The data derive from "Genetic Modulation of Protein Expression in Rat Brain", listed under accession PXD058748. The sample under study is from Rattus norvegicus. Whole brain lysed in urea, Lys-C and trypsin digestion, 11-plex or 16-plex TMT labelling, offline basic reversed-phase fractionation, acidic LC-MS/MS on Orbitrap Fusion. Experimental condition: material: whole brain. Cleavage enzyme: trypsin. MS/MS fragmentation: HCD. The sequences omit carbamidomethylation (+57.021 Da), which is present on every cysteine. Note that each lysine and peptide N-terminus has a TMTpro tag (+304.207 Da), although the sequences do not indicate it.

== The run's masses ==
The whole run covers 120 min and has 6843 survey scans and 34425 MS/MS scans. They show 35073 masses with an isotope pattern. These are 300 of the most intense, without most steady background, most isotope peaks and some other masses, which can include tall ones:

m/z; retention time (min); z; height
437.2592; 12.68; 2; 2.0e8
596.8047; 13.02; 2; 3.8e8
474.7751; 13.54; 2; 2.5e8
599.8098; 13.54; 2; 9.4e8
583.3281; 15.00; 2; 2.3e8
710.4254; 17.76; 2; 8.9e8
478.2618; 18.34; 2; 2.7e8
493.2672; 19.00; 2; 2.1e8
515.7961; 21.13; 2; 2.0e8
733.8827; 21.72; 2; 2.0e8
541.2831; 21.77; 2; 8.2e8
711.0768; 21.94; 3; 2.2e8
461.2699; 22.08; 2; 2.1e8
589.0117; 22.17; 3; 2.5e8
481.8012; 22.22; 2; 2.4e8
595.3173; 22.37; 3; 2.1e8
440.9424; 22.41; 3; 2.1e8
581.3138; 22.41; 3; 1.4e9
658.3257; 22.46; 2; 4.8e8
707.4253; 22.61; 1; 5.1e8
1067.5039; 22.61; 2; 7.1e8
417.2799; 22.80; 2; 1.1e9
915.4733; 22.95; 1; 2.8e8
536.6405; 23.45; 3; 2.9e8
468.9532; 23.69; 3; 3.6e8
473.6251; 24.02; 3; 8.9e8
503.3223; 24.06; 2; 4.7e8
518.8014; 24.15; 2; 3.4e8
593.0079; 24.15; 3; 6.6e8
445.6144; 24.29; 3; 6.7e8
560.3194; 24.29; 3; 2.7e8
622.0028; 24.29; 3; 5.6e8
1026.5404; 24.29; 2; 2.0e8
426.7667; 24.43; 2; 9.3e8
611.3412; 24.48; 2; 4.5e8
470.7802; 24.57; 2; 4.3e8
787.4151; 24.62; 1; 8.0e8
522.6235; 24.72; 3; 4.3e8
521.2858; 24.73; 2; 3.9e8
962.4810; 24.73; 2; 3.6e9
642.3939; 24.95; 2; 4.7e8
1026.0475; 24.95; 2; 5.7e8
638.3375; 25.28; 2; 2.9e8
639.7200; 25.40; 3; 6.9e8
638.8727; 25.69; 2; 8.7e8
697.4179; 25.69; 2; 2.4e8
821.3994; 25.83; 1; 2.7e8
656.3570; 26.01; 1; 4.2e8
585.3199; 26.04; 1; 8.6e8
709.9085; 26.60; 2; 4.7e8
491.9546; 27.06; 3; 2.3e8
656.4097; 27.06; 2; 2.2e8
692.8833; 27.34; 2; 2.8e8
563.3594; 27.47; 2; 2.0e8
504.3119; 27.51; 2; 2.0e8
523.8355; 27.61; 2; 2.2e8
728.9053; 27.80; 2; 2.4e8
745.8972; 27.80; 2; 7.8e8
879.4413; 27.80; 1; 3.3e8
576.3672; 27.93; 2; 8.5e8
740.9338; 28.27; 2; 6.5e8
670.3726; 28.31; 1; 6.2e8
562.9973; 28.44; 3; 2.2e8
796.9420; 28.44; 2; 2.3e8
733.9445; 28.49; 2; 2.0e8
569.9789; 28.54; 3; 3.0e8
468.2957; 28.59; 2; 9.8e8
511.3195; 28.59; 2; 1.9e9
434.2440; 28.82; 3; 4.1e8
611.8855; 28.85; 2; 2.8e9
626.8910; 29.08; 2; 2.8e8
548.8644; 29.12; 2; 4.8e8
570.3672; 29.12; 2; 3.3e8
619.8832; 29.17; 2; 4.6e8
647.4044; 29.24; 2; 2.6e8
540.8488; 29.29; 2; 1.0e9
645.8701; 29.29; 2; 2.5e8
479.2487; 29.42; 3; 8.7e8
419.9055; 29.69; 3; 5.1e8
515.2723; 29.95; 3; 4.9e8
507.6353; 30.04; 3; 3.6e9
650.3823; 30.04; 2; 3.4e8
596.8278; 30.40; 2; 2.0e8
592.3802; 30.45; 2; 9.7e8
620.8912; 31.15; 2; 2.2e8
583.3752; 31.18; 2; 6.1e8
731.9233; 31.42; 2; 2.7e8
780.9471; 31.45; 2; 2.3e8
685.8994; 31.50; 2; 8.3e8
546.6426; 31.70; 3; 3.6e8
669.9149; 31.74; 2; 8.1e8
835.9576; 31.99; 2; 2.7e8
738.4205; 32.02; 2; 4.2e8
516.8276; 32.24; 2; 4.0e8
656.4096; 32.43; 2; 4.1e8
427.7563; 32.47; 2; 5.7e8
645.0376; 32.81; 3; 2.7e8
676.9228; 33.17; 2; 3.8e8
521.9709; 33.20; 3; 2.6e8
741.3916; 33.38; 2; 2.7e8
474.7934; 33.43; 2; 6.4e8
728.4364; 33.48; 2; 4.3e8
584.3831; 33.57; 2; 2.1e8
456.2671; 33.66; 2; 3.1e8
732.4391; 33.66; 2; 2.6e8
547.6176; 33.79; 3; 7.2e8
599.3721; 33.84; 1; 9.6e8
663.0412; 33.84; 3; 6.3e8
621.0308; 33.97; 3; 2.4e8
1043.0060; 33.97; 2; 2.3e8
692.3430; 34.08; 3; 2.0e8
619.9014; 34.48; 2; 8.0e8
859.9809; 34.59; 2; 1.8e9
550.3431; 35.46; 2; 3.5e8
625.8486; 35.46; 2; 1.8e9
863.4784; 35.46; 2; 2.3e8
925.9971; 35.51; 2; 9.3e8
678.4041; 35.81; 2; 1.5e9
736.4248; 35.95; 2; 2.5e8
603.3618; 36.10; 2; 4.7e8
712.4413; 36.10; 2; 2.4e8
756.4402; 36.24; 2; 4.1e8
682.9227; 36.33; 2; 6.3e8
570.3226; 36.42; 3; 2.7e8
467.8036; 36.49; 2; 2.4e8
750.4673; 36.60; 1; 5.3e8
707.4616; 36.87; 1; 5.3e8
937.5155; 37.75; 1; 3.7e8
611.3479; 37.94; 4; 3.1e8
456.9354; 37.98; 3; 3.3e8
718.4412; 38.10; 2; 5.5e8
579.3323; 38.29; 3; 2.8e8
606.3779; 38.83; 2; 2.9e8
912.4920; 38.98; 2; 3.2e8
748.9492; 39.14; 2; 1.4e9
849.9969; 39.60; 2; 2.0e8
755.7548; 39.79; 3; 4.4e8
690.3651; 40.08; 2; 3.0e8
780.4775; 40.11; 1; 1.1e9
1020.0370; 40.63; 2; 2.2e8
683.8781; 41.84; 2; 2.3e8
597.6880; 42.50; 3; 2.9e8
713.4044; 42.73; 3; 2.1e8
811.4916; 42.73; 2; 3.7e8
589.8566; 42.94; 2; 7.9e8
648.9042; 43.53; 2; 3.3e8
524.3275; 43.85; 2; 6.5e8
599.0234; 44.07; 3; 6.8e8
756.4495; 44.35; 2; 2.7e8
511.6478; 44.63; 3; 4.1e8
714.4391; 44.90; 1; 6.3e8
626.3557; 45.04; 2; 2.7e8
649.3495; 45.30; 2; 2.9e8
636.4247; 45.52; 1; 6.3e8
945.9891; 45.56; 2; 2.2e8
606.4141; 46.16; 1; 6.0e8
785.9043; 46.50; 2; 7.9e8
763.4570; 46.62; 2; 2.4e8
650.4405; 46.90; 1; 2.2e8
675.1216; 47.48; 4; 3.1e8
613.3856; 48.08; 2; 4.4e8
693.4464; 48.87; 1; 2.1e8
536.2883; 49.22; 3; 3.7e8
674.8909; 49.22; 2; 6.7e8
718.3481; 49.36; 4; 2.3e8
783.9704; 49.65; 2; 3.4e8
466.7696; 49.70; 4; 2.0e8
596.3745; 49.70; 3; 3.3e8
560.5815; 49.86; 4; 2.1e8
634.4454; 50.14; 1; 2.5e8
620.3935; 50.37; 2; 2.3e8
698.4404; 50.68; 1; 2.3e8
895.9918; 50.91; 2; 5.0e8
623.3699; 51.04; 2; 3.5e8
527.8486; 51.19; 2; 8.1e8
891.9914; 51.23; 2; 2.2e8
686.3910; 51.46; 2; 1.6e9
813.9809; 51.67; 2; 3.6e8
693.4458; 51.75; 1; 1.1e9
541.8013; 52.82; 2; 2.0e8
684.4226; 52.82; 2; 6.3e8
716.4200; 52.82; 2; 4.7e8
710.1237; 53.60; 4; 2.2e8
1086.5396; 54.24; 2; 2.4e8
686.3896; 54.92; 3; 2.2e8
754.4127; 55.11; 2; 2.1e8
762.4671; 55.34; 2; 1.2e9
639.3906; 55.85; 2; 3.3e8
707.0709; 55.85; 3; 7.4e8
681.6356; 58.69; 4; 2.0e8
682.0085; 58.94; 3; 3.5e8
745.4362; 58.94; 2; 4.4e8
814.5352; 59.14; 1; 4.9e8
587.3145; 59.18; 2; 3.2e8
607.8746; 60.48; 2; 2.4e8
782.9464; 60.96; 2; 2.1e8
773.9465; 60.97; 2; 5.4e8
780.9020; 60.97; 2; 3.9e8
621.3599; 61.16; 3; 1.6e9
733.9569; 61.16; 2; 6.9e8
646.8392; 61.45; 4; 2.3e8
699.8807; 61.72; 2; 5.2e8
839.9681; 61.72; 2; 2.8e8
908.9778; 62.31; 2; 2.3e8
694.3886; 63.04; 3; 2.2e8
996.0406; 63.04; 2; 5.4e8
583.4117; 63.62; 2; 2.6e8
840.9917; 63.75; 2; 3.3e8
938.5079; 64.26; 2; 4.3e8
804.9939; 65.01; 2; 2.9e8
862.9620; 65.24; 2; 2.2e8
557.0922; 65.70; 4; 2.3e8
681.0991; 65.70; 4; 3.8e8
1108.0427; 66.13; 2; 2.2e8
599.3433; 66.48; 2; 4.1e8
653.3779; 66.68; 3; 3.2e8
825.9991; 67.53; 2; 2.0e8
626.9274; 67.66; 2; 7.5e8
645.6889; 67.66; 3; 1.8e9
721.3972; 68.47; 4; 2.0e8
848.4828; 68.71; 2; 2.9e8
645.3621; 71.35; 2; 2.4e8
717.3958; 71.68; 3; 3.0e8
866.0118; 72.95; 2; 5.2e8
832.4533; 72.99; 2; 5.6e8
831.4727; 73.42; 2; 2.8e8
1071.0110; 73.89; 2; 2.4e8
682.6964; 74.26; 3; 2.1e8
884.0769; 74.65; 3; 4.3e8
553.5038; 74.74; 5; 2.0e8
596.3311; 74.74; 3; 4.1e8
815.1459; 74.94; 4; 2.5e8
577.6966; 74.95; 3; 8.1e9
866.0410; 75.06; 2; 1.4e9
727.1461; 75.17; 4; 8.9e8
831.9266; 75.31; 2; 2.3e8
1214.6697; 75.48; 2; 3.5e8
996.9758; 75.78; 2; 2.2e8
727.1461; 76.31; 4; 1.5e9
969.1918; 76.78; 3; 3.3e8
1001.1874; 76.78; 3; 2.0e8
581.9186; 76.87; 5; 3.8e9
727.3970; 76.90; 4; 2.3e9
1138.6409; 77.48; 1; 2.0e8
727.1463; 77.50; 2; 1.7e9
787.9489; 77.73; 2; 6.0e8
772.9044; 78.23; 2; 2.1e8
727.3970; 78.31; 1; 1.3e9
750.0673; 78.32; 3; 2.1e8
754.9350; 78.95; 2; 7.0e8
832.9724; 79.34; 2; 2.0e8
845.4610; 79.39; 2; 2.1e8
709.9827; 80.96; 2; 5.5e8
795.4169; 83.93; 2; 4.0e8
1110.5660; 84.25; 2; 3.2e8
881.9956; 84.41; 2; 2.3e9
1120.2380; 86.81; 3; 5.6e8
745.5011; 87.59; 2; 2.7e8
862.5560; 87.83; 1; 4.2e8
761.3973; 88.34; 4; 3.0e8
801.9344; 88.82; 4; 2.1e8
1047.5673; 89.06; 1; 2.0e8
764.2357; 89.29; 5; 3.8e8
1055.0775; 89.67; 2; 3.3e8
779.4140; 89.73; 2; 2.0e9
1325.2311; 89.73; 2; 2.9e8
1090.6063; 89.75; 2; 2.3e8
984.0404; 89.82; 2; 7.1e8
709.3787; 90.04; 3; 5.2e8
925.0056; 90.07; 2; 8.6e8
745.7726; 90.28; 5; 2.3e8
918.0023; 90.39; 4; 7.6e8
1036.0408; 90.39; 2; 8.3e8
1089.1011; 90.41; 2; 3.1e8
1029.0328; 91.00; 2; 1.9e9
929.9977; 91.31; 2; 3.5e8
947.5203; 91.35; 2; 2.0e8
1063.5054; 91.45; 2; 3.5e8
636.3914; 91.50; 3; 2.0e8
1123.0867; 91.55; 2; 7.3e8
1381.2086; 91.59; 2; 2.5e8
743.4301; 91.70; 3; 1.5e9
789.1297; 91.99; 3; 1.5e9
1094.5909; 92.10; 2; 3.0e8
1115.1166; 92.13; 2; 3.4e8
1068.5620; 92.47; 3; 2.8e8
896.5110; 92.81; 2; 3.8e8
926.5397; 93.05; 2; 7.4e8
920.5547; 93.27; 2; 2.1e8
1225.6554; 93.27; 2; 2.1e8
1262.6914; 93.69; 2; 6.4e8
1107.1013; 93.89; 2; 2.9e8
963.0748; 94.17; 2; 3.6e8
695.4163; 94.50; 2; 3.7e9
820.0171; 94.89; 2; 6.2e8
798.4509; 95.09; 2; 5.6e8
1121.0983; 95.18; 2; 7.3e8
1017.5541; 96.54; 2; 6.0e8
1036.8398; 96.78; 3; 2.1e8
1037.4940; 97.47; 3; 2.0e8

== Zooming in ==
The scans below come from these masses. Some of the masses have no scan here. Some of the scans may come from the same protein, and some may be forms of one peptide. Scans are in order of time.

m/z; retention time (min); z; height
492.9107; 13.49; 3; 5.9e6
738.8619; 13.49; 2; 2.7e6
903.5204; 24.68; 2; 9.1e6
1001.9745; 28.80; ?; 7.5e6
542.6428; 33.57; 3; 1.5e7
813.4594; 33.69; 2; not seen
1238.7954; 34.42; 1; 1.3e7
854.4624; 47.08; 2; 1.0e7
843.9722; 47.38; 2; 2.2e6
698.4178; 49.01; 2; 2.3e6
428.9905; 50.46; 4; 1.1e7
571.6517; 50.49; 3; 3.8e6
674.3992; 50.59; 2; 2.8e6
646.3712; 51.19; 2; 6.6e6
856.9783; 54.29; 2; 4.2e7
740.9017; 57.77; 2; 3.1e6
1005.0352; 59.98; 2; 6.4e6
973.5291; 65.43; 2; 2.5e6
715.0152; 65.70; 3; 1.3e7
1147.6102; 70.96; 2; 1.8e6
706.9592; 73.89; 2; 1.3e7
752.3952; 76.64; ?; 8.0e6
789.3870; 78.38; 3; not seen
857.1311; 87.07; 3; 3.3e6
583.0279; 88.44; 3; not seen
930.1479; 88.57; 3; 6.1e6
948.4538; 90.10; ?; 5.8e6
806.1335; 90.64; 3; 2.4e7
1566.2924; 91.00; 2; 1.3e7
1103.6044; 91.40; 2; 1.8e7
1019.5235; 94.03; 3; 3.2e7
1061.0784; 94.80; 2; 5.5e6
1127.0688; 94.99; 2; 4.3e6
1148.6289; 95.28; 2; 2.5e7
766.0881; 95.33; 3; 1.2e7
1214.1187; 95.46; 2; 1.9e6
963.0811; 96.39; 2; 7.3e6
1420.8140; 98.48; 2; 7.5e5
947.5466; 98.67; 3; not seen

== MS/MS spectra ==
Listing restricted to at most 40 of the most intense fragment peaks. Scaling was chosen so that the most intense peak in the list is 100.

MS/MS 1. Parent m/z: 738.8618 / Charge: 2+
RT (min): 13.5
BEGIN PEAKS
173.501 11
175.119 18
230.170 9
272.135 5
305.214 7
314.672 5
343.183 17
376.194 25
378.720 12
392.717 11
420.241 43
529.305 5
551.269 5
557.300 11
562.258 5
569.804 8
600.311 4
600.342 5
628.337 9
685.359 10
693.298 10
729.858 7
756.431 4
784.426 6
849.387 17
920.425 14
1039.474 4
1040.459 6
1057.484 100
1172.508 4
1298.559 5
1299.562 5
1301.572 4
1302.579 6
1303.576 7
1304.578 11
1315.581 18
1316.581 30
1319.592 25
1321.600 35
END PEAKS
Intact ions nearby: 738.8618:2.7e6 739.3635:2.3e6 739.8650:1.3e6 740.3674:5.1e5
Peak identities: 1057.484 y10 | 420.241 b1 | 376.194 y3 | 175.119 y1 | 849.387 y8 | 920.425 y9 | 557.300 b2 | 392.717 b5(2+) | 685.359 b4 | 693.298 y6 | 628.337 b3 | 729.858 prec-18(2+) | 305.214 cleaved tag | 1040.459 y10-17 | 784.426 b5 | 529.305 a2 | 272.135 y2-17 | 551.269 b8(2+) | 600.342 a3 | 562.258 y5 | 756.431 a5 | 1039.474 y10-18
Proposed sequence: DHAGVMGESNR
Posterior probability: 99%

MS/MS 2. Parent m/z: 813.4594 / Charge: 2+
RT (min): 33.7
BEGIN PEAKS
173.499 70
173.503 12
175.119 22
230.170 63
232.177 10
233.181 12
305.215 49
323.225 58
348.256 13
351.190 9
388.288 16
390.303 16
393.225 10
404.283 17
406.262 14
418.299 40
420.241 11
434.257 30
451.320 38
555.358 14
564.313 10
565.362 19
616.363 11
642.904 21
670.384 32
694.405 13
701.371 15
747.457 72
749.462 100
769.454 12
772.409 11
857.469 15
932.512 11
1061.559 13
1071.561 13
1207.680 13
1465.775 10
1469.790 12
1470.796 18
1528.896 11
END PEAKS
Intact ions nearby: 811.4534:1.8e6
Peak identities: 305.215 cleaved tag | 418.299 b1 | 451.320 y1 | 670.384 b3 | 565.362 y2 | 390.303 a1 | 857.469 y4 | 555.358 b2 | 1071.561 y6 | 1061.559 b6 | 694.405 y3 | 769.454 b4 | 932.512 b5
Proposed sequence: LHDVYENK
Posterior probability: 99%

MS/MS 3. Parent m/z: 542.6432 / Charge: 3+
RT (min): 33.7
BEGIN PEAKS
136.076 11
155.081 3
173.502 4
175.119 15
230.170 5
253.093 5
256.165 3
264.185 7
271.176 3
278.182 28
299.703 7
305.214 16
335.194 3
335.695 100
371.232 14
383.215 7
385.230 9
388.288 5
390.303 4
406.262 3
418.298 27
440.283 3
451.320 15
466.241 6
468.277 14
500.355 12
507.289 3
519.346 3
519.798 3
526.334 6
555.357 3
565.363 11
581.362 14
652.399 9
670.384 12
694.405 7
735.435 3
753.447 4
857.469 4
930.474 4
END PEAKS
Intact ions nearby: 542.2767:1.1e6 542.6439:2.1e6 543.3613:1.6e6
The same neutral mass as scan 2, in a different charge state and at about the same time. Shared peaks include that scan's b1, b2, b3, y1, y2, y3 and y4.
Peak identities: 335.695 b3(2+) | 278.182 b2(2+) | 418.298 b1 | 305.214 cleaved tag | 451.320 y1 | 670.384 b3 | 565.363 y2 | 136.076 Y immonium | 385.230 b4(2+) | 694.405 y3 | 253.093 HD internal | 390.303 a1 | 857.469 y4 | 555.357 b2
Proposed sequence: LHDVYENK
Posterior probability: 99%

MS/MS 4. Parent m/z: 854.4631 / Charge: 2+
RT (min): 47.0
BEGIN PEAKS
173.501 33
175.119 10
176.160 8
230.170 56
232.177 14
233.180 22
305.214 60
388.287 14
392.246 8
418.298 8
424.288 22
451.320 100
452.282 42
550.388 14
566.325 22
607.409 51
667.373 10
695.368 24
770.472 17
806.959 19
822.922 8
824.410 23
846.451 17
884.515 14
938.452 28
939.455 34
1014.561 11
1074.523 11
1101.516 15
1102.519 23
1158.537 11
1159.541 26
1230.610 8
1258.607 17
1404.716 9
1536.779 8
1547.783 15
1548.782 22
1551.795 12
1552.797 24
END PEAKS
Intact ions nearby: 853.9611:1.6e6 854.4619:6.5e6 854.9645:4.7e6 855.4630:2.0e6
Peak identities: 451.320 y1 | 305.214 cleaved tag | 607.409 y3 | 452.282 b1 | 938.452 b5 | 695.368 b3 | 824.410 b4 | 566.325 b2 | 424.288 a1 | 770.472 y4 | 1101.516 b6 | 550.388 y2 | 884.515 y5 | 1158.537 b7 | 667.373 a3
Proposed sequence: FNEENYGVK
Posterior probability: 99%

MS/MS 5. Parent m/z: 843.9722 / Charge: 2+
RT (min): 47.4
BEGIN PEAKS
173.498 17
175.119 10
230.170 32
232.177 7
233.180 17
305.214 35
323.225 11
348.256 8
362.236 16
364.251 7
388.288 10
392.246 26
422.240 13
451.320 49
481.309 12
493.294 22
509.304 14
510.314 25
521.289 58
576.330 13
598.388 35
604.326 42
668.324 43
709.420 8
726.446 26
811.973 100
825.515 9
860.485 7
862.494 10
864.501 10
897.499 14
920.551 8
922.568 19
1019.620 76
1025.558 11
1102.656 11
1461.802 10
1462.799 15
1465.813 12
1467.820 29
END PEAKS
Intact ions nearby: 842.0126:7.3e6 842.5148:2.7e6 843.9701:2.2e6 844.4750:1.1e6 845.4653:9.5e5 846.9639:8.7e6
Peak identities: 811.973 prec-64(2+) | 1019.620 y6 | 521.289 b2 | 451.320 y1 | 668.324 b3 | 604.326 b3-64 | 305.214 cleaved tag | 598.388 y2 | 392.246 b1 | 726.446 y3 | 510.314 y6(2+) | 493.294 a2 | 922.568 y5 | 897.499 b6-64 | 422.240 PPVQ internal | 1102.656 y7-64 | 1025.558 b7-64 | 825.515 y4 | 709.420 y3-17 | 364.251 a1
Proposed sequence: SEM[+15.9949]PPVQFK
Posterior probability: 99%

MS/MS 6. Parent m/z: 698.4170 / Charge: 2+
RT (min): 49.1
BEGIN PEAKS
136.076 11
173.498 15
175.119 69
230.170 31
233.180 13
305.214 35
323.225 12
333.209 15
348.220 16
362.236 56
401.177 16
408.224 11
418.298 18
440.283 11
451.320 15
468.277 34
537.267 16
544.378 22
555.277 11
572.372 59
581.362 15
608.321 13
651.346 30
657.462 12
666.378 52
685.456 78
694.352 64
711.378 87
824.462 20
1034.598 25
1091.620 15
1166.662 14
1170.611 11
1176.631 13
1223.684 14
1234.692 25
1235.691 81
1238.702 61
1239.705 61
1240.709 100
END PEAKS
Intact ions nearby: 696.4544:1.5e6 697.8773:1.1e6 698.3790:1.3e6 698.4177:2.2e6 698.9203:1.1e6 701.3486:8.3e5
Peak identities: 711.378 y6 | 685.456 b4 | 175.119 y1 | 694.352 y6-17 | 572.372 b3 | 362.236 b1 | 305.214 cleaved tag | 1034.598 y9 | 544.378 a3 | 824.462 y7 | 537.267 PPVNE internal | 401.177 y3-17 | 657.462 a4 | 408.224 PPVN internal
Proposed sequence: GPILPPVNER
Posterior probability: 90%

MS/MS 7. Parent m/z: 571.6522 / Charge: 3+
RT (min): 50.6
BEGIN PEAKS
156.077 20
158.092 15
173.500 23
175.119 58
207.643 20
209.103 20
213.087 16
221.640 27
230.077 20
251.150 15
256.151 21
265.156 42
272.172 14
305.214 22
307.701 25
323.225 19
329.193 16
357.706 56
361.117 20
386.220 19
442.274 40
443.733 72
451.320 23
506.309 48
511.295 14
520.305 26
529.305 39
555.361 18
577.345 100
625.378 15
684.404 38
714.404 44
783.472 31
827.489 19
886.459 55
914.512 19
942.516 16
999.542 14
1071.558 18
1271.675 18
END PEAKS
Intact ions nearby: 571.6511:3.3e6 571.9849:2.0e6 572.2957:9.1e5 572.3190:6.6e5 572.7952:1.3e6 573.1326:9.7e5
Peak identities: 577.345 y5 | 443.733 b5(2+) | 175.119 y1 | 357.706 y6(2+) | 886.459 b5 | 506.309 y4 | 714.404 y6 | 265.156 b2(2+) | 442.274 b1 | 529.305 b2 | 221.640 b1(2+) | 305.214 cleaved tag | 256.151 b2-18(2+) | 209.103 HA internal | 386.220 b4(2+) | 827.489 y7 | 1071.558 y9 | 1271.675 y11 | 942.516 y8 | 158.092 y1-17 | 251.150 IH internal | 999.542 b6 | 511.295 b2-18
Proposed sequence: HSIEDIHAFAIR
Posterior probability: 99%

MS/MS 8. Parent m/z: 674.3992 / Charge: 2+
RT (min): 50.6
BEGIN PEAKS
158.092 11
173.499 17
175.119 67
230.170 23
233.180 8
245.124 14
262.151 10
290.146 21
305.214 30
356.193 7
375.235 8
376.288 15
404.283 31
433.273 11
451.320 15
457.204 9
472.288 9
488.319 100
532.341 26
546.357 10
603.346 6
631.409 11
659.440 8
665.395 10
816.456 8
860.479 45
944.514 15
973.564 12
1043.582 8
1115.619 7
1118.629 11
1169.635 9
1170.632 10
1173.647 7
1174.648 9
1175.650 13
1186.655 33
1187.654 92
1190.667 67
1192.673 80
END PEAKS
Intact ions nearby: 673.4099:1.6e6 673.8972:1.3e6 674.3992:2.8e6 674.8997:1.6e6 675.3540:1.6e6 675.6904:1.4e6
Peak identities: 488.319 y4 | 175.119 y1 | 860.479 b5 | 404.283 b1 | 305.214 cleaved tag | 532.341 b2 | 376.288 a1 | 944.514 y8 | 245.124 y2-17 | 973.564 b6 | 631.409 b3 | 158.092 y1-17 | 262.151 y2 | 665.395 prec-18(2+) | 457.204 QVND internal | 375.235 y3 | 816.456 y7 | 603.346 y5
Proposed sequence: VQVNDIISR
Posterior probability: 99%

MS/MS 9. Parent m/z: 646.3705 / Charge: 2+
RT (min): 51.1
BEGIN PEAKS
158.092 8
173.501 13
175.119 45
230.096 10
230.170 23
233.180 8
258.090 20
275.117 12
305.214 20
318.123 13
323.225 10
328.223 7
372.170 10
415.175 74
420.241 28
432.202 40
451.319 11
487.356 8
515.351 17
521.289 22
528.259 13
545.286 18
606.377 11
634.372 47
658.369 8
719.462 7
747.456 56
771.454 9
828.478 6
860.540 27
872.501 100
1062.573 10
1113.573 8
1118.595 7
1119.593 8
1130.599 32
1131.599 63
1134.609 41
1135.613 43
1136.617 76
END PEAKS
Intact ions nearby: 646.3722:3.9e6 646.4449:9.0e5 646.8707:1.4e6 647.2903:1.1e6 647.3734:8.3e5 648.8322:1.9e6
Peak identities: 872.501 y7 | 415.175 y3-17 | 747.456 b4 | 634.372 b3 | 175.119 y1 | 432.202 y3 | 420.241 b1 | 860.540 b5 | 521.289 b2 | 258.090 PC internal | 305.214 cleaved tag | 545.286 y4 | 528.259 y4-17 | 318.123 y2-17 | 606.377 a3 | 230.096 PC-28 internal | 771.454 y6 | 658.369 y5 | 158.092 y1-17 | 328.223 TLI internal | 719.462 a4
Proposed sequence: DTLILPCR
Posterior probability: 99%

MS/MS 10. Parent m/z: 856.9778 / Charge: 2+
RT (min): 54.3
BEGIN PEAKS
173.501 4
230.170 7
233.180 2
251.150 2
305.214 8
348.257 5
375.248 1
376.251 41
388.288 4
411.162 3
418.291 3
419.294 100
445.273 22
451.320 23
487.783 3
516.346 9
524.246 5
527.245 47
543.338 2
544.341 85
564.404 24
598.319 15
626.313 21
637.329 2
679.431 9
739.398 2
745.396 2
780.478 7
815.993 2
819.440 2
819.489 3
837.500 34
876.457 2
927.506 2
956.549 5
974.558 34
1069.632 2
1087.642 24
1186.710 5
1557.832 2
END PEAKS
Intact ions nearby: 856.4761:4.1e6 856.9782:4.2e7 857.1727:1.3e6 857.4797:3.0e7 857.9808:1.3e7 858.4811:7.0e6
Peak identities: 974.558 y6 | 837.500 y5 | 564.404 y2 | 451.320 y1 | 305.214 cleaved tag | 780.478 y4 | 956.549 y6-18 | 819.489 y5-18 | 411.162 HGSE internal | 487.783 y6(2+) | 739.398 b4 | 876.457 b5
Proposed sequence: DVGYHGSEIK
Posterior probability: 99%

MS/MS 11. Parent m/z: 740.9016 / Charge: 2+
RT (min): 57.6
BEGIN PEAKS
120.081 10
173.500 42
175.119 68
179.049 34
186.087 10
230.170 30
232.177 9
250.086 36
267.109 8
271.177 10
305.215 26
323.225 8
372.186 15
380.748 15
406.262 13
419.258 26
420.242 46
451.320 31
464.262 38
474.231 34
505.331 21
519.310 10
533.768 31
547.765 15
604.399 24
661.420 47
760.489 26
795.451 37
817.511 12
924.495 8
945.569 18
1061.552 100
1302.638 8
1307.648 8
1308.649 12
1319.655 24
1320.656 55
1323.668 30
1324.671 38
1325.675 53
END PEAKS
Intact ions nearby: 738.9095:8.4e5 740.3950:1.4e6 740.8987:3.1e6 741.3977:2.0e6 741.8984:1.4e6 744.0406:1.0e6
Peak identities: 1061.552 y9 | 175.119 y1 | 420.242 b1 | 795.451 y7 | 474.231 b6(2+) | 305.215 cleaved tag | 547.765 b7(2+) | 271.177 y2-17 | 120.081 F immonium | 924.495 y8
Proposed sequence: DHEGFGFVLR
Posterior probability: 90%

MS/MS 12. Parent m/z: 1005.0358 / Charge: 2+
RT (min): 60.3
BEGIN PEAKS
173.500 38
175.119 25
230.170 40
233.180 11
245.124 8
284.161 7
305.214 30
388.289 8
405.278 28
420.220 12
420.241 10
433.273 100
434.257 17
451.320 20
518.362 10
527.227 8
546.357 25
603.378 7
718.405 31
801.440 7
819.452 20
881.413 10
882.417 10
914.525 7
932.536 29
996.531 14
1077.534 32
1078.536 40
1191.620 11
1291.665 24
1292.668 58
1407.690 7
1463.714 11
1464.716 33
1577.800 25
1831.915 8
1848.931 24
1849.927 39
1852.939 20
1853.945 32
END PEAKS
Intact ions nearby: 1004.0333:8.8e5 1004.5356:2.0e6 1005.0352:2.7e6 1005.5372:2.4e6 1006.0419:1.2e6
Peak identities: 433.273 b1 | 1078.536 y10 iso1 | 1077.534 y10 | 718.405 b4 | 305.214 cleaved tag | 932.536 b6 | 405.278 a1 | 546.357 b2 | 175.119 y1 | 1291.665 y12 | 819.452 b5 | 996.531 prec-17(2+) | 420.220 y4 | 1463.714 y14 | 518.362 a2 | 882.417 y8 iso1 | 881.413 y8 | 245.124 y2-17 | 284.161 PVS internal | 603.378 b3 | 914.525 b6-18 | 801.440 b5-18
Proposed sequence: QIGDTLPVSCTISASR
Posterior probability: 99%

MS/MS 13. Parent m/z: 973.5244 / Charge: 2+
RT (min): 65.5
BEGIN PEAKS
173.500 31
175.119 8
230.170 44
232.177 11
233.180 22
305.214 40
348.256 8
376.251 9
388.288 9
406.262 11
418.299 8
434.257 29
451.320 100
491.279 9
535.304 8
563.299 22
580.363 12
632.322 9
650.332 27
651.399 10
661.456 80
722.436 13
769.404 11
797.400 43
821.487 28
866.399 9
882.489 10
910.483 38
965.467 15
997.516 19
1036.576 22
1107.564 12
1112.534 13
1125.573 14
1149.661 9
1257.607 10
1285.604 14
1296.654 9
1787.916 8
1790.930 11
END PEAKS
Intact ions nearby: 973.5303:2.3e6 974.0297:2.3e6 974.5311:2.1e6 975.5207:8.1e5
Peak identities: 451.320 y1 | 661.456 y3 | 797.400 b4 | 305.214 cleaved tag | 910.483 b5 | 434.257 b1 | 821.487 y4 | 650.332 b3 | 563.299 b2 | 1036.576 y6 | 997.516 b6 | 1285.604 b8 | 1125.573 b7 | 1107.564 b7-18 | 769.404 a4 | 406.262 a1 | 1257.607 a8 | 882.489 a5 | 1149.661 y7 | 632.322 b3-18 | 535.304 a2
Proposed sequence: EESFLSQCPIK
Posterior probability: 90%

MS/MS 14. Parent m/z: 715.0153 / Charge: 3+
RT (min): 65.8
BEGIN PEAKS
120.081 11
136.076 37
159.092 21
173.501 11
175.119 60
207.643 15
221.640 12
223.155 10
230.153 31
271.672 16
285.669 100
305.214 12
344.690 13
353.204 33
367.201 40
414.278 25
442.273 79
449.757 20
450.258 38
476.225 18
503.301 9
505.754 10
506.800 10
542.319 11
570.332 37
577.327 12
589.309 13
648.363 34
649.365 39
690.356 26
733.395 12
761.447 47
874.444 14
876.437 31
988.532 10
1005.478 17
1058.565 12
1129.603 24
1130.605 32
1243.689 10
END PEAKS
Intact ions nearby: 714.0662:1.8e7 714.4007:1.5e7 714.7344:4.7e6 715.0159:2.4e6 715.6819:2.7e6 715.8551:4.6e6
Peak identities: 285.669 b2(2+) | 442.273 b1 | 175.119 y1 | 367.201 b3(2+) | 136.076 Y immonium | 570.332 b2 | 876.437 y6 | 690.356 y5 | 414.278 a1 | 159.092 W immonium | 476.225 y3 | 1005.478 y7 | 589.309 y4 | 221.640 b1(2+) | 733.395 b3 | 305.214 cleaved tag | 505.754 b5(2+)
Proposed sequence: HQYYNQEWTLWDR
Posterior probability: 99%

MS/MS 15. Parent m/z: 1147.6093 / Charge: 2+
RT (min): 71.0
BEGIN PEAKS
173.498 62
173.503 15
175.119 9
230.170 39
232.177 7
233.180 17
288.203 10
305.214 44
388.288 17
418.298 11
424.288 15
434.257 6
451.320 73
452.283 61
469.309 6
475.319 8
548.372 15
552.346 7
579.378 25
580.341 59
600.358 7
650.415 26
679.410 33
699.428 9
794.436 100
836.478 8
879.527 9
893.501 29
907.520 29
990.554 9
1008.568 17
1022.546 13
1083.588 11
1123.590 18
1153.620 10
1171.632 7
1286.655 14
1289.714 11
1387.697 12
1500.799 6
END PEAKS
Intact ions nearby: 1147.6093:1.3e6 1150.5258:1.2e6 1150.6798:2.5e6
Peak identities: 794.436 b4 | 451.320 y1 | 452.283 b1 | 580.341 b2 | 305.214 cleaved tag | 679.410 b3 | 893.501 y6 | 907.520 b5 | 650.415 y3 | 579.378 y2 | 1123.590 y8 | 1008.568 b6 | 424.288 a1 | 1286.655 y9 | 1022.546 y7 | 1387.697 y10 | 1153.620 b7-18 | 879.527 a5 | 990.554 b6-18 | 836.478 y5 | 1171.632 b7 | 552.346 a2 | 1500.799 y11
Proposed sequence: FQVDITYTEGGEAQK
Posterior probability: 99%

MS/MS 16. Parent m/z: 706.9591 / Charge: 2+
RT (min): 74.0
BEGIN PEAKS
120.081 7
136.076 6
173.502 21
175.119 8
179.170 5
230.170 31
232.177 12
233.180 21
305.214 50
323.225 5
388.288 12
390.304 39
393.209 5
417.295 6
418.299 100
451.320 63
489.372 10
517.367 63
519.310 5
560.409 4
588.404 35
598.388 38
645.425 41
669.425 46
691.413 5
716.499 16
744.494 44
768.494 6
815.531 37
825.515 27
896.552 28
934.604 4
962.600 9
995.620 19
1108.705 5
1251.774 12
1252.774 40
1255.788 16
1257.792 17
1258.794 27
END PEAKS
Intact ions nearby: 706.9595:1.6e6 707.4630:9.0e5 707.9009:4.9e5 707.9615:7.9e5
Peak identities: 418.299 b1 | 517.367 b2 | 451.320 y1 | 305.214 cleaved tag | 669.425 y3 | 744.494 b5 | 645.425 b4 | 390.304 a1 | 598.388 y2 | 815.531 b6 | 588.404 b3 | 896.552 y6 | 825.515 y5 | 995.620 y7 | 716.499 a5 | 489.372 a2 | 962.600 b7 | 120.081 F immonium | 768.494 y4 | 934.604 a7 | 560.409 a3
Proposed sequence: LVAGVAFK
Posterior probability: 99%

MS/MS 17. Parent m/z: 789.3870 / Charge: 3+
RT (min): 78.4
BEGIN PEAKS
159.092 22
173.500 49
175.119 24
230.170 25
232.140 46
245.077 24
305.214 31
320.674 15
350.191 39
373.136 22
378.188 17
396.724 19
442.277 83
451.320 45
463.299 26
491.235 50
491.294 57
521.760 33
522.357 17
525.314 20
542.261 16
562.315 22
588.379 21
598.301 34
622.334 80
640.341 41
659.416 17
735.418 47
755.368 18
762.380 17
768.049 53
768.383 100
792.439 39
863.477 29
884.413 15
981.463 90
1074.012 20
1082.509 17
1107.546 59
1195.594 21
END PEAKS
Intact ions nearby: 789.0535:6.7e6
Peak identities: 768.383 prec-64(3+) iso1 | 981.463 y9-64 | 442.277 y4 | 622.334 b2 | 1107.546 b7 | 491.294 b1 | 768.049 prec-64(3+) | 735.418 b3 | 232.140 y2 | 640.341 y6-64 | 792.439 b4 | 305.214 cleaved tag | 863.477 b5 | 463.299 a1 | 175.119 y1 | 159.092 W immonium | 373.136 GAED internal | 1195.594 y11-64 | 525.314 y5-64 | 755.368 y7-64 | 1082.509 y10-64 | 884.413 y8-64
Proposed sequence: WMLGAEDLTPEDDM[+15.9949]PIGR
Posterior probability: 90%

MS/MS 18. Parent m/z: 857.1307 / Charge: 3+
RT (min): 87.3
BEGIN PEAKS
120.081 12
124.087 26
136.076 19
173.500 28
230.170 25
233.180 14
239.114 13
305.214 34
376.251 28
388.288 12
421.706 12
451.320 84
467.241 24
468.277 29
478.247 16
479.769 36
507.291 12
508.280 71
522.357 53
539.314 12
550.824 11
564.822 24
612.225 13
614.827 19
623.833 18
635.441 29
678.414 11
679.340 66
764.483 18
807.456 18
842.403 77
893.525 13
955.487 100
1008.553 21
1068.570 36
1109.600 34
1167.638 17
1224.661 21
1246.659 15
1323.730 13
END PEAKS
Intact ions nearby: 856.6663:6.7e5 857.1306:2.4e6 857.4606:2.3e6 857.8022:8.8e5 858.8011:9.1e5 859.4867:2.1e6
Peak identities: 955.487 b6 | 451.320 y1 | 842.403 b5 | 679.340 b4 | 522.357 y2 | 1068.570 b7 | 305.214 cleaved tag | 1109.600 y7 | 635.441 y3 | 376.251 b1 | 1224.661 b9 | 1008.553 y6 | 614.827 y8-18(2+) | 136.076 Y immonium | 623.833 y8(2+) | 764.483 y4 | 1167.638 b8 | 1246.659 y8 | 239.114 HT internal | 1323.730 b10 | 893.525 y5 | 507.291 b2
Proposed sequence: AMGDYLIVGVHTDEEIAK
Posterior probability: 99%

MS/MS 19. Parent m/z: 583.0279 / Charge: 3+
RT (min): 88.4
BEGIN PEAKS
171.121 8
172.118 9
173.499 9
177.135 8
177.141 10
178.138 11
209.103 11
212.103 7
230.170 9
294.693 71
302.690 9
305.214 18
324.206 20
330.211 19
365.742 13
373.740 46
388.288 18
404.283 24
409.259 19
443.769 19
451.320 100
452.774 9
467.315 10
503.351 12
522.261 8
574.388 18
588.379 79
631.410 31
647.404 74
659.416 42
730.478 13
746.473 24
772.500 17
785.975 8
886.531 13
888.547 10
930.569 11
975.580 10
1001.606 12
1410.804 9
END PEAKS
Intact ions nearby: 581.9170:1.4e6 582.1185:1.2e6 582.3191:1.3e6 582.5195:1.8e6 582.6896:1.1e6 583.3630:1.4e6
Peak identities: 451.320 y1 | 373.740 y4(2+) | 746.473 b4 | 409.259 y5(2+) | 443.769 y6-18(2+) | 305.214 cleaved tag | 886.531 y6-18 | 452.774 y6(2+)
Proposed sequence: LTLNPSATPPK
Posterior probability: 90%

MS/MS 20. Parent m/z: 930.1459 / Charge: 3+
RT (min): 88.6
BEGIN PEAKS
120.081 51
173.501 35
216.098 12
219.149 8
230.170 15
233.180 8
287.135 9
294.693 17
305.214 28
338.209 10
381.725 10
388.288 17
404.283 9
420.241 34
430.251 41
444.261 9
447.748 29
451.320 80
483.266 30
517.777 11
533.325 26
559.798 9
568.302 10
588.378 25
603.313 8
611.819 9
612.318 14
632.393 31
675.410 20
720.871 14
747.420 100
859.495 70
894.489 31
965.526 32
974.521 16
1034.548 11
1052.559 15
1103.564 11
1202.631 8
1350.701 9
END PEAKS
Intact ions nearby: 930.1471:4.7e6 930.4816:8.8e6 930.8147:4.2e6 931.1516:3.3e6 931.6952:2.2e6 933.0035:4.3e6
Peak identities: 747.420 b4 | 451.320 y1 | 859.495 y5 | 120.081 F immonium | 430.251 y5(2+) | 420.241 b1 | 965.526 b6 | 894.489 b5 | 632.393 b3 | 305.214 cleaved tag | 533.325 b2 | 588.378 y2 | 675.410 y3 | 294.693 y2(2+) | 974.521 y6 | 1052.559 b7 | 216.098 SQ internal | 1034.548 b7-18 | 1103.564 y7 | 381.725 y4(2+) | 338.209 y3(2+) | 287.135 SQA internal | 1202.631 y8
Proposed sequence: DLVDFASTSQAFVEDPSSHK
Posterior probability: 99%

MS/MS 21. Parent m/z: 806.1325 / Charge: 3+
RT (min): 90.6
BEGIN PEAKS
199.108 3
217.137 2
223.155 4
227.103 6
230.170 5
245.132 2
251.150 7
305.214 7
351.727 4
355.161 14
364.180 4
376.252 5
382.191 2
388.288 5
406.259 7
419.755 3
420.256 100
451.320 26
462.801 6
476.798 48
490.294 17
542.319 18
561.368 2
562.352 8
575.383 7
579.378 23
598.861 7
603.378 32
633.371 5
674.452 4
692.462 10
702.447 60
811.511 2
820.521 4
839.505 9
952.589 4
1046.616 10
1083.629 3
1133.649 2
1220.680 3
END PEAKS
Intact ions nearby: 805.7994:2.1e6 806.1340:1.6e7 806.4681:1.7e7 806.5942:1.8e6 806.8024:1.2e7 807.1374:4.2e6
Peak identities: 420.256 b5(2+) | 702.447 b4 | 476.798 b6(2+) | 603.378 b3 | 451.320 y1 | 579.378 y2 | 542.319 b7(2+) | 490.294 b2 | 355.161 PEQ internal | 1046.616 y6 | 692.462 y3 | 839.505 b5 | 562.352 y2-17 | 575.383 a3 | 305.214 cleaved tag | 251.150 HL internal | 598.861 b8(2+) | 227.103 PE internal | 633.371 b9-18(2+) | 376.252 b1 | 674.452 y3-18 | 952.589 b6 | 820.521 y4 | 223.155 HL-28 internal | 1220.680 y8 | 199.108 PE-28 internal | 1083.629 b7 | 561.368 y2-18 | 382.191 HLM internal | 245.132 LM internal | 1133.649 y7 | 217.137 LM-28 internal | 811.511 a5
Proposed sequence: ANIVHLMLSSPEQIQK
Posterior probability: 99%

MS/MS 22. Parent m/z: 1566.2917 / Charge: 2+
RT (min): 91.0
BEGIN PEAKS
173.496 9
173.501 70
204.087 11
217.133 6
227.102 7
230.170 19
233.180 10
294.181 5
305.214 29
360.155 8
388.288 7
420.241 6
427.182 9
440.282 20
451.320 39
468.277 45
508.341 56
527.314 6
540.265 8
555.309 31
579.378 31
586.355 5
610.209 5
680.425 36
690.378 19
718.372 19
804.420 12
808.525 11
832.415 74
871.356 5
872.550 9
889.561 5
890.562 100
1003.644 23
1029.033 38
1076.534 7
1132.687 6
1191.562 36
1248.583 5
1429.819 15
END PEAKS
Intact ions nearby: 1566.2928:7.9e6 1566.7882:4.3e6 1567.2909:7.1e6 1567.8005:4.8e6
Peak identities: 890.562 y6 | 832.415 b4 | 508.341 y2 | 468.277 b1 | 451.320 y1 | 1191.562 b7 | 680.425 y4 | 579.378 y3 | 555.309 b2 | 305.214 cleaved tag | 1003.644 y7 | 440.282 a1 | 718.372 b3 | 690.378 a3 | 1429.819 y11 | 804.420 a4 | 427.182 PEAE internal | 872.550 y6-18 | 360.155 PFD internal | 540.265 PEAEL internal | 227.102 PE internal | 1076.534 b6 | 1132.687 y8 | 527.314 a2 | 1248.583 b8
Proposed sequence: YSYNPFDGPNENPEAELPLTAGK
Posterior probability: 99%

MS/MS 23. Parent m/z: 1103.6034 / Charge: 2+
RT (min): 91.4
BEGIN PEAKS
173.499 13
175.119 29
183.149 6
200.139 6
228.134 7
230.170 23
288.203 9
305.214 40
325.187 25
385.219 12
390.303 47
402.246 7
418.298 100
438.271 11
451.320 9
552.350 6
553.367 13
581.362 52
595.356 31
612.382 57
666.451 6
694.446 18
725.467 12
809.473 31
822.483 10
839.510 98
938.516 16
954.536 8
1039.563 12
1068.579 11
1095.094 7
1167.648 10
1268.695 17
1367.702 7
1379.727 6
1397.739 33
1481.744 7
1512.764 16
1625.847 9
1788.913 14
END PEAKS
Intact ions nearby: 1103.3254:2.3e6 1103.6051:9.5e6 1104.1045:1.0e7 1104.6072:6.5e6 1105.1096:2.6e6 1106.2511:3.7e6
Peak identities: 418.298 b1 | 839.510 y7 | 612.382 y5 | 581.362 b2 | 390.303 a1 | 305.214 cleaved tag | 1397.739 y12 | 809.473 b4 | 595.356 y5-17 | 175.119 y1 | 325.187 NIP internal | 694.446 b3 | 1268.695 y11 | 1512.764 y13 | 938.516 b5 | 1788.913 y15 | 553.367 a2 | 385.219 y3-17 | 1039.563 b6 | 725.467 y6 | 1068.579 y9 | 438.271 NIPL internal | 822.483 y7-17 | 1167.648 y10 | 1625.847 y14 | 288.203 y2 | 954.536 y8 | 1367.702 b9 | 1095.094 prec-17(2+) | 228.134 NI internal | 402.246 y3 | 1481.744 b10 | 666.451 a3 | 200.139 NI-28 internal | 1379.727 y12-18
Proposed sequence: LYIDETVNDNIPLNLR
Posterior probability: 99%

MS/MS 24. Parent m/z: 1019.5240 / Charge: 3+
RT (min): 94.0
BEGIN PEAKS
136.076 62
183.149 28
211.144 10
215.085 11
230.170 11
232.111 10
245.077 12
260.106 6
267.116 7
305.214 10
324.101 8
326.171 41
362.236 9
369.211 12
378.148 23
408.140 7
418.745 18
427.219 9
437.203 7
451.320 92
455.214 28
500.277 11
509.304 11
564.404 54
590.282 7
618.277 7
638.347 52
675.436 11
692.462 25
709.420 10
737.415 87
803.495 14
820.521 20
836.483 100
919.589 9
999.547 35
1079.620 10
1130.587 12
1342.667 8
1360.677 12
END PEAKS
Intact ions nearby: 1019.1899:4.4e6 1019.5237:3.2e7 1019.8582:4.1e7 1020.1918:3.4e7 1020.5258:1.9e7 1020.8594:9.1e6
Peak identities: 836.483 b5 | 451.320 y1 | 737.415 b4 | 136.076 Y immonium | 564.404 y2 | 638.347 b3 | 326.171 PID internal | 999.547 b6 | 455.214 EPID internal | 183.149 PI-28 internal | 692.462 y3 | 820.521 y4 | 803.495 y4-17 | 1360.677 b9 | 1130.587 b7 | 245.077 DE internal | 675.436 y3-17 | 509.304 b2 | 709.420 a4 | 232.111 CV-28 internal | 305.214 cleaved tag | 1079.620 y6 | 211.144 PI internal | 919.589 y5 | 362.236 b1 | 324.101 YC internal | 1342.667 b9-18 | 408.140 DEY internal | 618.277 PIDEY internal | 260.106 CV internal
Proposed sequence: GFEVVYMTEPIDEYCVQQLK
Posterior probability: 99%

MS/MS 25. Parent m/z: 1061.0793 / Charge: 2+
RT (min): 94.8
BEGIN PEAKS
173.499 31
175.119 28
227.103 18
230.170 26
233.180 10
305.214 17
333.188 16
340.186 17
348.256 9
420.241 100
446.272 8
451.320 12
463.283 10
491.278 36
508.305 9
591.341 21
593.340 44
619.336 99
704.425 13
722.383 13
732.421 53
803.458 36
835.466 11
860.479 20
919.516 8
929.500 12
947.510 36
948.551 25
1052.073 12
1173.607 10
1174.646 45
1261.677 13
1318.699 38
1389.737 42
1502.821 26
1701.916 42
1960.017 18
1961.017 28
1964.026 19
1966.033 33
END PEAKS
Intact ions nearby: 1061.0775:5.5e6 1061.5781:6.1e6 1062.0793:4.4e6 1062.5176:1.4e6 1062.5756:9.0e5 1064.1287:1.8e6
Peak identities: 420.241 b1 | 619.336 b3 | 732.421 b4 | 1174.646 y10 | 593.340 y5 | 1389.737 y13 | 1701.916 y16 | 1318.699 y12 | 803.458 b5 | 947.510 b7 | 491.278 b2 | 175.119 y1 | 1502.821 y14 | 948.551 y8 | 591.341 a3 | 860.479 b6 | 227.103 PE internal | 305.214 cleaved tag | 340.186 PEL internal | 333.188 y3 | 722.383 y6 | 1261.677 y11 | 704.425 a4 | 1052.073 prec-18(2+) | 929.500 b7-18 | 835.466 y7 | 463.283 a2 | 1173.607 b9 | 919.516 a7 | 446.272 y4
Proposed sequence: DAQLAGSPELLEFLGTR
Posterior probability: 99%

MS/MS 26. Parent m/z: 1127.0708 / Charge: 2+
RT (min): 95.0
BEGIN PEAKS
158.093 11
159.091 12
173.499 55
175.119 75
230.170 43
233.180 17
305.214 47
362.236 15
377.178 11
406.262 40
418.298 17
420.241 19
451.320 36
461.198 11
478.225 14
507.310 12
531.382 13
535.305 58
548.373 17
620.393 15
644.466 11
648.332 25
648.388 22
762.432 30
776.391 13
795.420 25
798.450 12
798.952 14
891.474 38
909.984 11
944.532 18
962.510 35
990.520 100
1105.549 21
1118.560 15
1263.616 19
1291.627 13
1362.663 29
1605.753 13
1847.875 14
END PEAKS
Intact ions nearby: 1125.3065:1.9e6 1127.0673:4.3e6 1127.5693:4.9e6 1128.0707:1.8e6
Peak identities: 990.520 y9 | 175.119 y1 | 535.305 b2 | 305.214 cleaved tag | 406.262 b1 | 891.474 b5 | 962.510 b6 | 762.432 b4 | 1362.663 y12 | 648.332 y6 | 648.388 b3 | 1105.549 y10 | 1263.616 b8 | 1118.560 prec-17(2+) | 620.393 a3 | 478.225 y4 | 1847.875 y16 | 1605.753 y14 | 1291.627 y11 | 776.391 y7 | 507.310 a2 | 159.091 W immonium | 461.198 y4-17 | 158.093 y1-17 | 377.178 y3
Proposed sequence: TELNEAWDTLQGLTSDR
Posterior probability: 99%

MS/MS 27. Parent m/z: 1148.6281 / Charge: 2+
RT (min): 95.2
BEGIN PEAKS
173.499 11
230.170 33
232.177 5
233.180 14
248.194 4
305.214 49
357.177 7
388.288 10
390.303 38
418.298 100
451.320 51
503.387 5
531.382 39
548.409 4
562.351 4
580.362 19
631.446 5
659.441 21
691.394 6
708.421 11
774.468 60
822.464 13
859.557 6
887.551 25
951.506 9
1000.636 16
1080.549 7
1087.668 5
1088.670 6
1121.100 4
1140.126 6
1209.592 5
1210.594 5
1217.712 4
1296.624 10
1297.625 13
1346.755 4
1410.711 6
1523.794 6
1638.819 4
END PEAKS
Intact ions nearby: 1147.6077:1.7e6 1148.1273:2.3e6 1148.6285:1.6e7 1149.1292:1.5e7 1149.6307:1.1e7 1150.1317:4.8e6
Peak identities: 418.298 b1 | 774.468 b4 | 451.320 y1 | 305.214 cleaved tag | 531.382 b2 | 390.303 a1 | 887.551 b5 | 659.441 b3 | 580.362 y2 | 1000.636 b6 | 822.464 y4 | 1297.625 y8 iso1 | 708.421 y3 | 1296.624 y8 | 951.506 y5 | 1080.549 y6 | 357.177 LQD internal | 1088.670 b7 iso1 | 1140.126 prec-17(2+) | 859.557 a5 | 691.394 y3-17 | 1210.594 y7 iso1 | 1209.592 y7 | 503.387 a2 | 1087.668 b7 | 631.446 a3 | 562.351 y2-18
Proposed sequence: LLQDLLSEEENQEK
Posterior probability: 99%

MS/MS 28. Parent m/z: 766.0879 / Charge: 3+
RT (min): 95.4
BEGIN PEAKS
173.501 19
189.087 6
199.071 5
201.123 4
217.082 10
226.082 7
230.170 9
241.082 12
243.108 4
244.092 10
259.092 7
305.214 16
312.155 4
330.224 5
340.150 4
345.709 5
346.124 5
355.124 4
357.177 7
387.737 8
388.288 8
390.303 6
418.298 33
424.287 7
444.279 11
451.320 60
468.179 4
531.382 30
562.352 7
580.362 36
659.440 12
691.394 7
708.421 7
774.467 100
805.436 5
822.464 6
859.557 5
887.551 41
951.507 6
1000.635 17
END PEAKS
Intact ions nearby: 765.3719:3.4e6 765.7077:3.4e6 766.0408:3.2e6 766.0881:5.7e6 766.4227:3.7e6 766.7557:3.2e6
The same neutral mass as scan 27, in a different charge state and at about the same time. The peaks in common include that scan's b4, b5, b6, y1, y2, y3, y4 and y5.
Peak identities: 774.467 b4 | 451.320 y1 | 887.551 b5 | 580.362 y2 | 418.298 b1 | 531.382 b2 | 1000.635 b6 | 305.214 cleaved tag | 659.440 b3 | 241.082 EE-18 internal | 244.092 QD internal | 217.082 SE internal | 259.092 EE internal | 708.421 y3 | 562.352 y2-18 | 691.394 y3-17 | 357.177 LQD internal | 822.464 y4 | 951.507 y5 | 390.303 a1 | 189.087 SE-28 internal | 346.124 SEE internal | 345.709 y3-18(2+) | 199.071 SE-18 internal | 859.557 a5 | 805.436 y4-17 | 201.123 LS internal | 243.108 NQ internal
Proposed sequence: LLQDLLSEEENQEK
Posterior probability: 99%

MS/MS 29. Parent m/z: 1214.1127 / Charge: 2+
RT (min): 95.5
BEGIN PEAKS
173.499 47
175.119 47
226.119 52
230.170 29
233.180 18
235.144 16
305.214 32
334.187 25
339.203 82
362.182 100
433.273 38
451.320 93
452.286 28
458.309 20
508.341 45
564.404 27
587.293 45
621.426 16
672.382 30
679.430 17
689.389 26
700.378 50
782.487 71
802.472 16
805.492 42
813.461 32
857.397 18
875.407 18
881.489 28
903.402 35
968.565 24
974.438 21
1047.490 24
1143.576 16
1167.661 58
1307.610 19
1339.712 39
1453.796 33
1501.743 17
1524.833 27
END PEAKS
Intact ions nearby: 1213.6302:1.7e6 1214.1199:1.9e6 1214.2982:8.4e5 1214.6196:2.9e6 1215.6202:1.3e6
Peak identities: 175.119 y1 | 805.492 y6 | 433.273 b1 | 305.214 cleaved tag | 689.389 b3 | 802.472 b4
Proposed sequence: QQQIQAMDEMDILQYIR
Posterior probability: 90%

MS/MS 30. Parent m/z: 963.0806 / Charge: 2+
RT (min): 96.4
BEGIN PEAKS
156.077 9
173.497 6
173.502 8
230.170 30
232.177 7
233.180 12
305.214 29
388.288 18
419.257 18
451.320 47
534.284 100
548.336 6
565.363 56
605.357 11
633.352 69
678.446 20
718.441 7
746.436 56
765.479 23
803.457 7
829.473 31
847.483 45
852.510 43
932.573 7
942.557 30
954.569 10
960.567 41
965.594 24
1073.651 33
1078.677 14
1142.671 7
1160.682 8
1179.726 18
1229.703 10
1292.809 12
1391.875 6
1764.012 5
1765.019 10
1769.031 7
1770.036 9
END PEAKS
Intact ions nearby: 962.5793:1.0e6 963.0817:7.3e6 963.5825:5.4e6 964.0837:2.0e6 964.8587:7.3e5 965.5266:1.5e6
Peak identities: 534.284 b2 | 633.352 b3 | 565.363 y2 | 746.436 b4 | 451.320 y1 | 847.483 b5 | 852.510 y5 | 960.567 b6 | 1073.651 b7 | 829.473 b5-18 | 942.557 b6-18 | 305.214 cleaved tag | 965.594 y6 | 765.479 y4 | 678.446 y3 | 419.257 b1 | 1179.726 y8 | 1078.677 y7 | 1292.809 y9 | 605.357 a3 | 1229.703 b9-18 | 954.569 prec-17(2+) | 1160.682 b8 | 932.573 a6 | 1142.671 b8-18 | 718.441 a4 | 548.336 y2-17 | 1391.875 y10
Proposed sequence: NDVLTLLSSINK
Posterior probability: 99%

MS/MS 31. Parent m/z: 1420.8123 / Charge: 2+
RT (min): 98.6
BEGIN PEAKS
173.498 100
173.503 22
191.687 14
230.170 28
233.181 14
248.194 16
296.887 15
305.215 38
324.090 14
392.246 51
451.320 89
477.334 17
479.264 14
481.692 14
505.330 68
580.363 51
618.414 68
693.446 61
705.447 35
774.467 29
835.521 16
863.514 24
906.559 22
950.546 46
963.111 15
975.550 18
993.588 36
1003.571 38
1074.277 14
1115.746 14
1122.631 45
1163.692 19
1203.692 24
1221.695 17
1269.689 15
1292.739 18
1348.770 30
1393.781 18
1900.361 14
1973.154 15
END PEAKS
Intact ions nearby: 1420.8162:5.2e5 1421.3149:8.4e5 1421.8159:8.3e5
Peak identities: 451.320 y1 | 618.414 b3 | 505.330 b2 | 693.446 y3 | 392.246 b1 | 580.363 y2 | 950.546 b7 | 1122.631 b9 | 1003.571 b8-18 | 305.215 cleaved tag | 993.588 y6 | 705.447 b4 | 1348.770 y10 | 774.467 b5-18 | 863.514 b6 | 1203.692 b10-18 | 906.559 y5 | 1163.692 y8 | 1292.739 b11 | 1393.781 b12 | 477.334 a2 | 1221.695 b10 | 835.521 a6
Proposed sequence: SLLSSASATVATVGQGISNVIEK
Posterior probability: 99%

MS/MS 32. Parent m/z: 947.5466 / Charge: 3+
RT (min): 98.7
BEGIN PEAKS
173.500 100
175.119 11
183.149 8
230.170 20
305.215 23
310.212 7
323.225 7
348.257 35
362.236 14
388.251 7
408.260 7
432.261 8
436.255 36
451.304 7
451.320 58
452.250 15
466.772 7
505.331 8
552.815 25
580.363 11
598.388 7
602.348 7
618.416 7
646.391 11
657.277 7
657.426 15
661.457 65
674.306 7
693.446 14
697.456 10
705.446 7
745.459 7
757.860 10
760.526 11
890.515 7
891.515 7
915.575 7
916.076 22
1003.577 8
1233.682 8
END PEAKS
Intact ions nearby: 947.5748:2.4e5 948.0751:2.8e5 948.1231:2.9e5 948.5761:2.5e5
Same neutral mass as scan 31, in a different charge state and at about the same time. The peaks in common include scan 31's b2, b3, b4, y1, y2 and y3.
Peak identities: 451.320 y1 | 305.215 cleaved tag | 693.446 y3 | 580.363 y2 | 1003.577 b8-18 | 505.331 b2 | 388.251 y4-17(2+) | 618.416 b3 | 705.446 b4
Proposed sequence: SLLSSASATVATVGQGISNVIEK
Posterior probability: 90%

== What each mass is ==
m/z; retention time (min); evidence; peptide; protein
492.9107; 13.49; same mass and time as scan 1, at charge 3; DHAGVMGESNR; Rap1gds1
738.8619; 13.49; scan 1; DHAGVMGESNR; Rap1gds1
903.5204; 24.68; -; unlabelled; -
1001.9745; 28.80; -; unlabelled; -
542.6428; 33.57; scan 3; LHDVYENK; Brsk2 (or a close relative)
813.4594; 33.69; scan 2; LHDVYENK; Brsk2 (or a close relative)
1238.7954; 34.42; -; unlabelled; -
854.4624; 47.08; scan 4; FNEENYGVK; Atxn2l
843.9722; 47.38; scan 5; SEM[+15.9949]PPVQFK; Rap1gds1
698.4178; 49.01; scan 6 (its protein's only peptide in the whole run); GPILPPVNER; Jcad (rests on one peptide)
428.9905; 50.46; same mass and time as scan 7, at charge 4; HSIEDIHAFAIR; Fam114a2
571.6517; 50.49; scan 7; HSIEDIHAFAIR; Fam114a2
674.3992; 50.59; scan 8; VQVNDIISR; Fam171b
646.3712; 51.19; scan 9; DTLILPCR; Mgrn1 (or a close relative)
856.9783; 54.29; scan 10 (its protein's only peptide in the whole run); DVGYHGSEIK; Arsj (rests on one peptide)
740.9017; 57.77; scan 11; DHEGFGFVLR; Shank3
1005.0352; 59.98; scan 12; QIGDTLPVSCTISASR; Alcam
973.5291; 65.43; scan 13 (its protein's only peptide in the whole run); EESFLSQCPIK; Enpp1 (rests on one peptide)
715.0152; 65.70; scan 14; HQYYNQEWTLWDR; Uba1
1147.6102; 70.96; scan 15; FQVDITYTEGGEAQK; Brsk2
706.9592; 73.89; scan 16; LVAGVAFK; Cct7
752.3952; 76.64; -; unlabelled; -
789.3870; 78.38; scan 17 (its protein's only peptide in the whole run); WMLGAEDLTPEDDM[+15.9949]PIGR; Ptprd (rests on one peptide)
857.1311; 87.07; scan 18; AMGDYLIVGVHTDEEIAK; Pcyt2
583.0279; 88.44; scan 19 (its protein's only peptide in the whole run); LTLNPSATPPK; Dppa3 (rests on one peptide)
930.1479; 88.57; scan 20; DLVDFASTSQAFVEDPSSHK; Clmn
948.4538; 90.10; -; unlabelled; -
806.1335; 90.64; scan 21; ANIVHLMLSSPEQIQK; Cse1l
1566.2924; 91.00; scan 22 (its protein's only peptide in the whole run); YSYNPFDGPNENPEAELPLTAGK; Rimbp2 (rests on one peptide)
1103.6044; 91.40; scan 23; LYIDETVNDNIPLNLR; Fgb
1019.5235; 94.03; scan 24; GFEVVYMTEPIDEYCVQQLK; Hsp90ab1
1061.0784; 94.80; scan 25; DAQLAGSPELLEFLGTR; HCLS1-binding protein 3 (A6HAL7)
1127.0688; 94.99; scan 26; TELNEAWDTLQGLTSDR; Spta1
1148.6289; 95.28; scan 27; LLQDLLSEEENQEK; Brsk2
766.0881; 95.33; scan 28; LLQDLLSEEENQEK; Brsk2
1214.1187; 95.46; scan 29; QQQIQAMDEMDILQYIR; HCLS1-binding protein 3 (A6HAL7)
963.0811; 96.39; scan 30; NDVLTLLSSINK; Spta1
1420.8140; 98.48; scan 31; SLLSSASATVATVGQGISNVIEK; Fam114a2
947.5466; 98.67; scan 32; SLLSSASATVATVGQGISNVIEK; Fam114a2

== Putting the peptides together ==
- Scans 1 and 5: 2 peptides of Rap1 GTPase-GDP dissociation stimulator 1 (Rap1gds1, A0A0G2K1D2). These scans cover residues 413-421 and 458-468 of its 607 residues.
- Scans 2, 3, 15, 27 and 28: 3 peptides of BR serine/threonine kinase 2 (Brsk2, A0A8I6ABA6). These scans cover residues 82-89, 319-332 and 712-726 of its 797 residues. 1 of the peptides could also come from a close relative.
- Scans 7, 31 and 32: 2 peptides of Family with sequence similarity 114, member A2 (Fam114a2, A0ABK0LAK6). These scans cover residues 90-112 and 367-378 of its 499 residues.
- Scans 25 and 29: 2 peptides of HCLS1-binding protein 3 (RGD1311331_predicted, A6HAL7). These scans cover residues 122-138 and 361-377 of its 395 residues.
- Scans 26 and 30: 2 peptides of Spectrin alpha chain, erythrocytic 1 (Spta1, D4A678). These scans cover residues 999-1010 and 1263-1279 of its 2415 residues.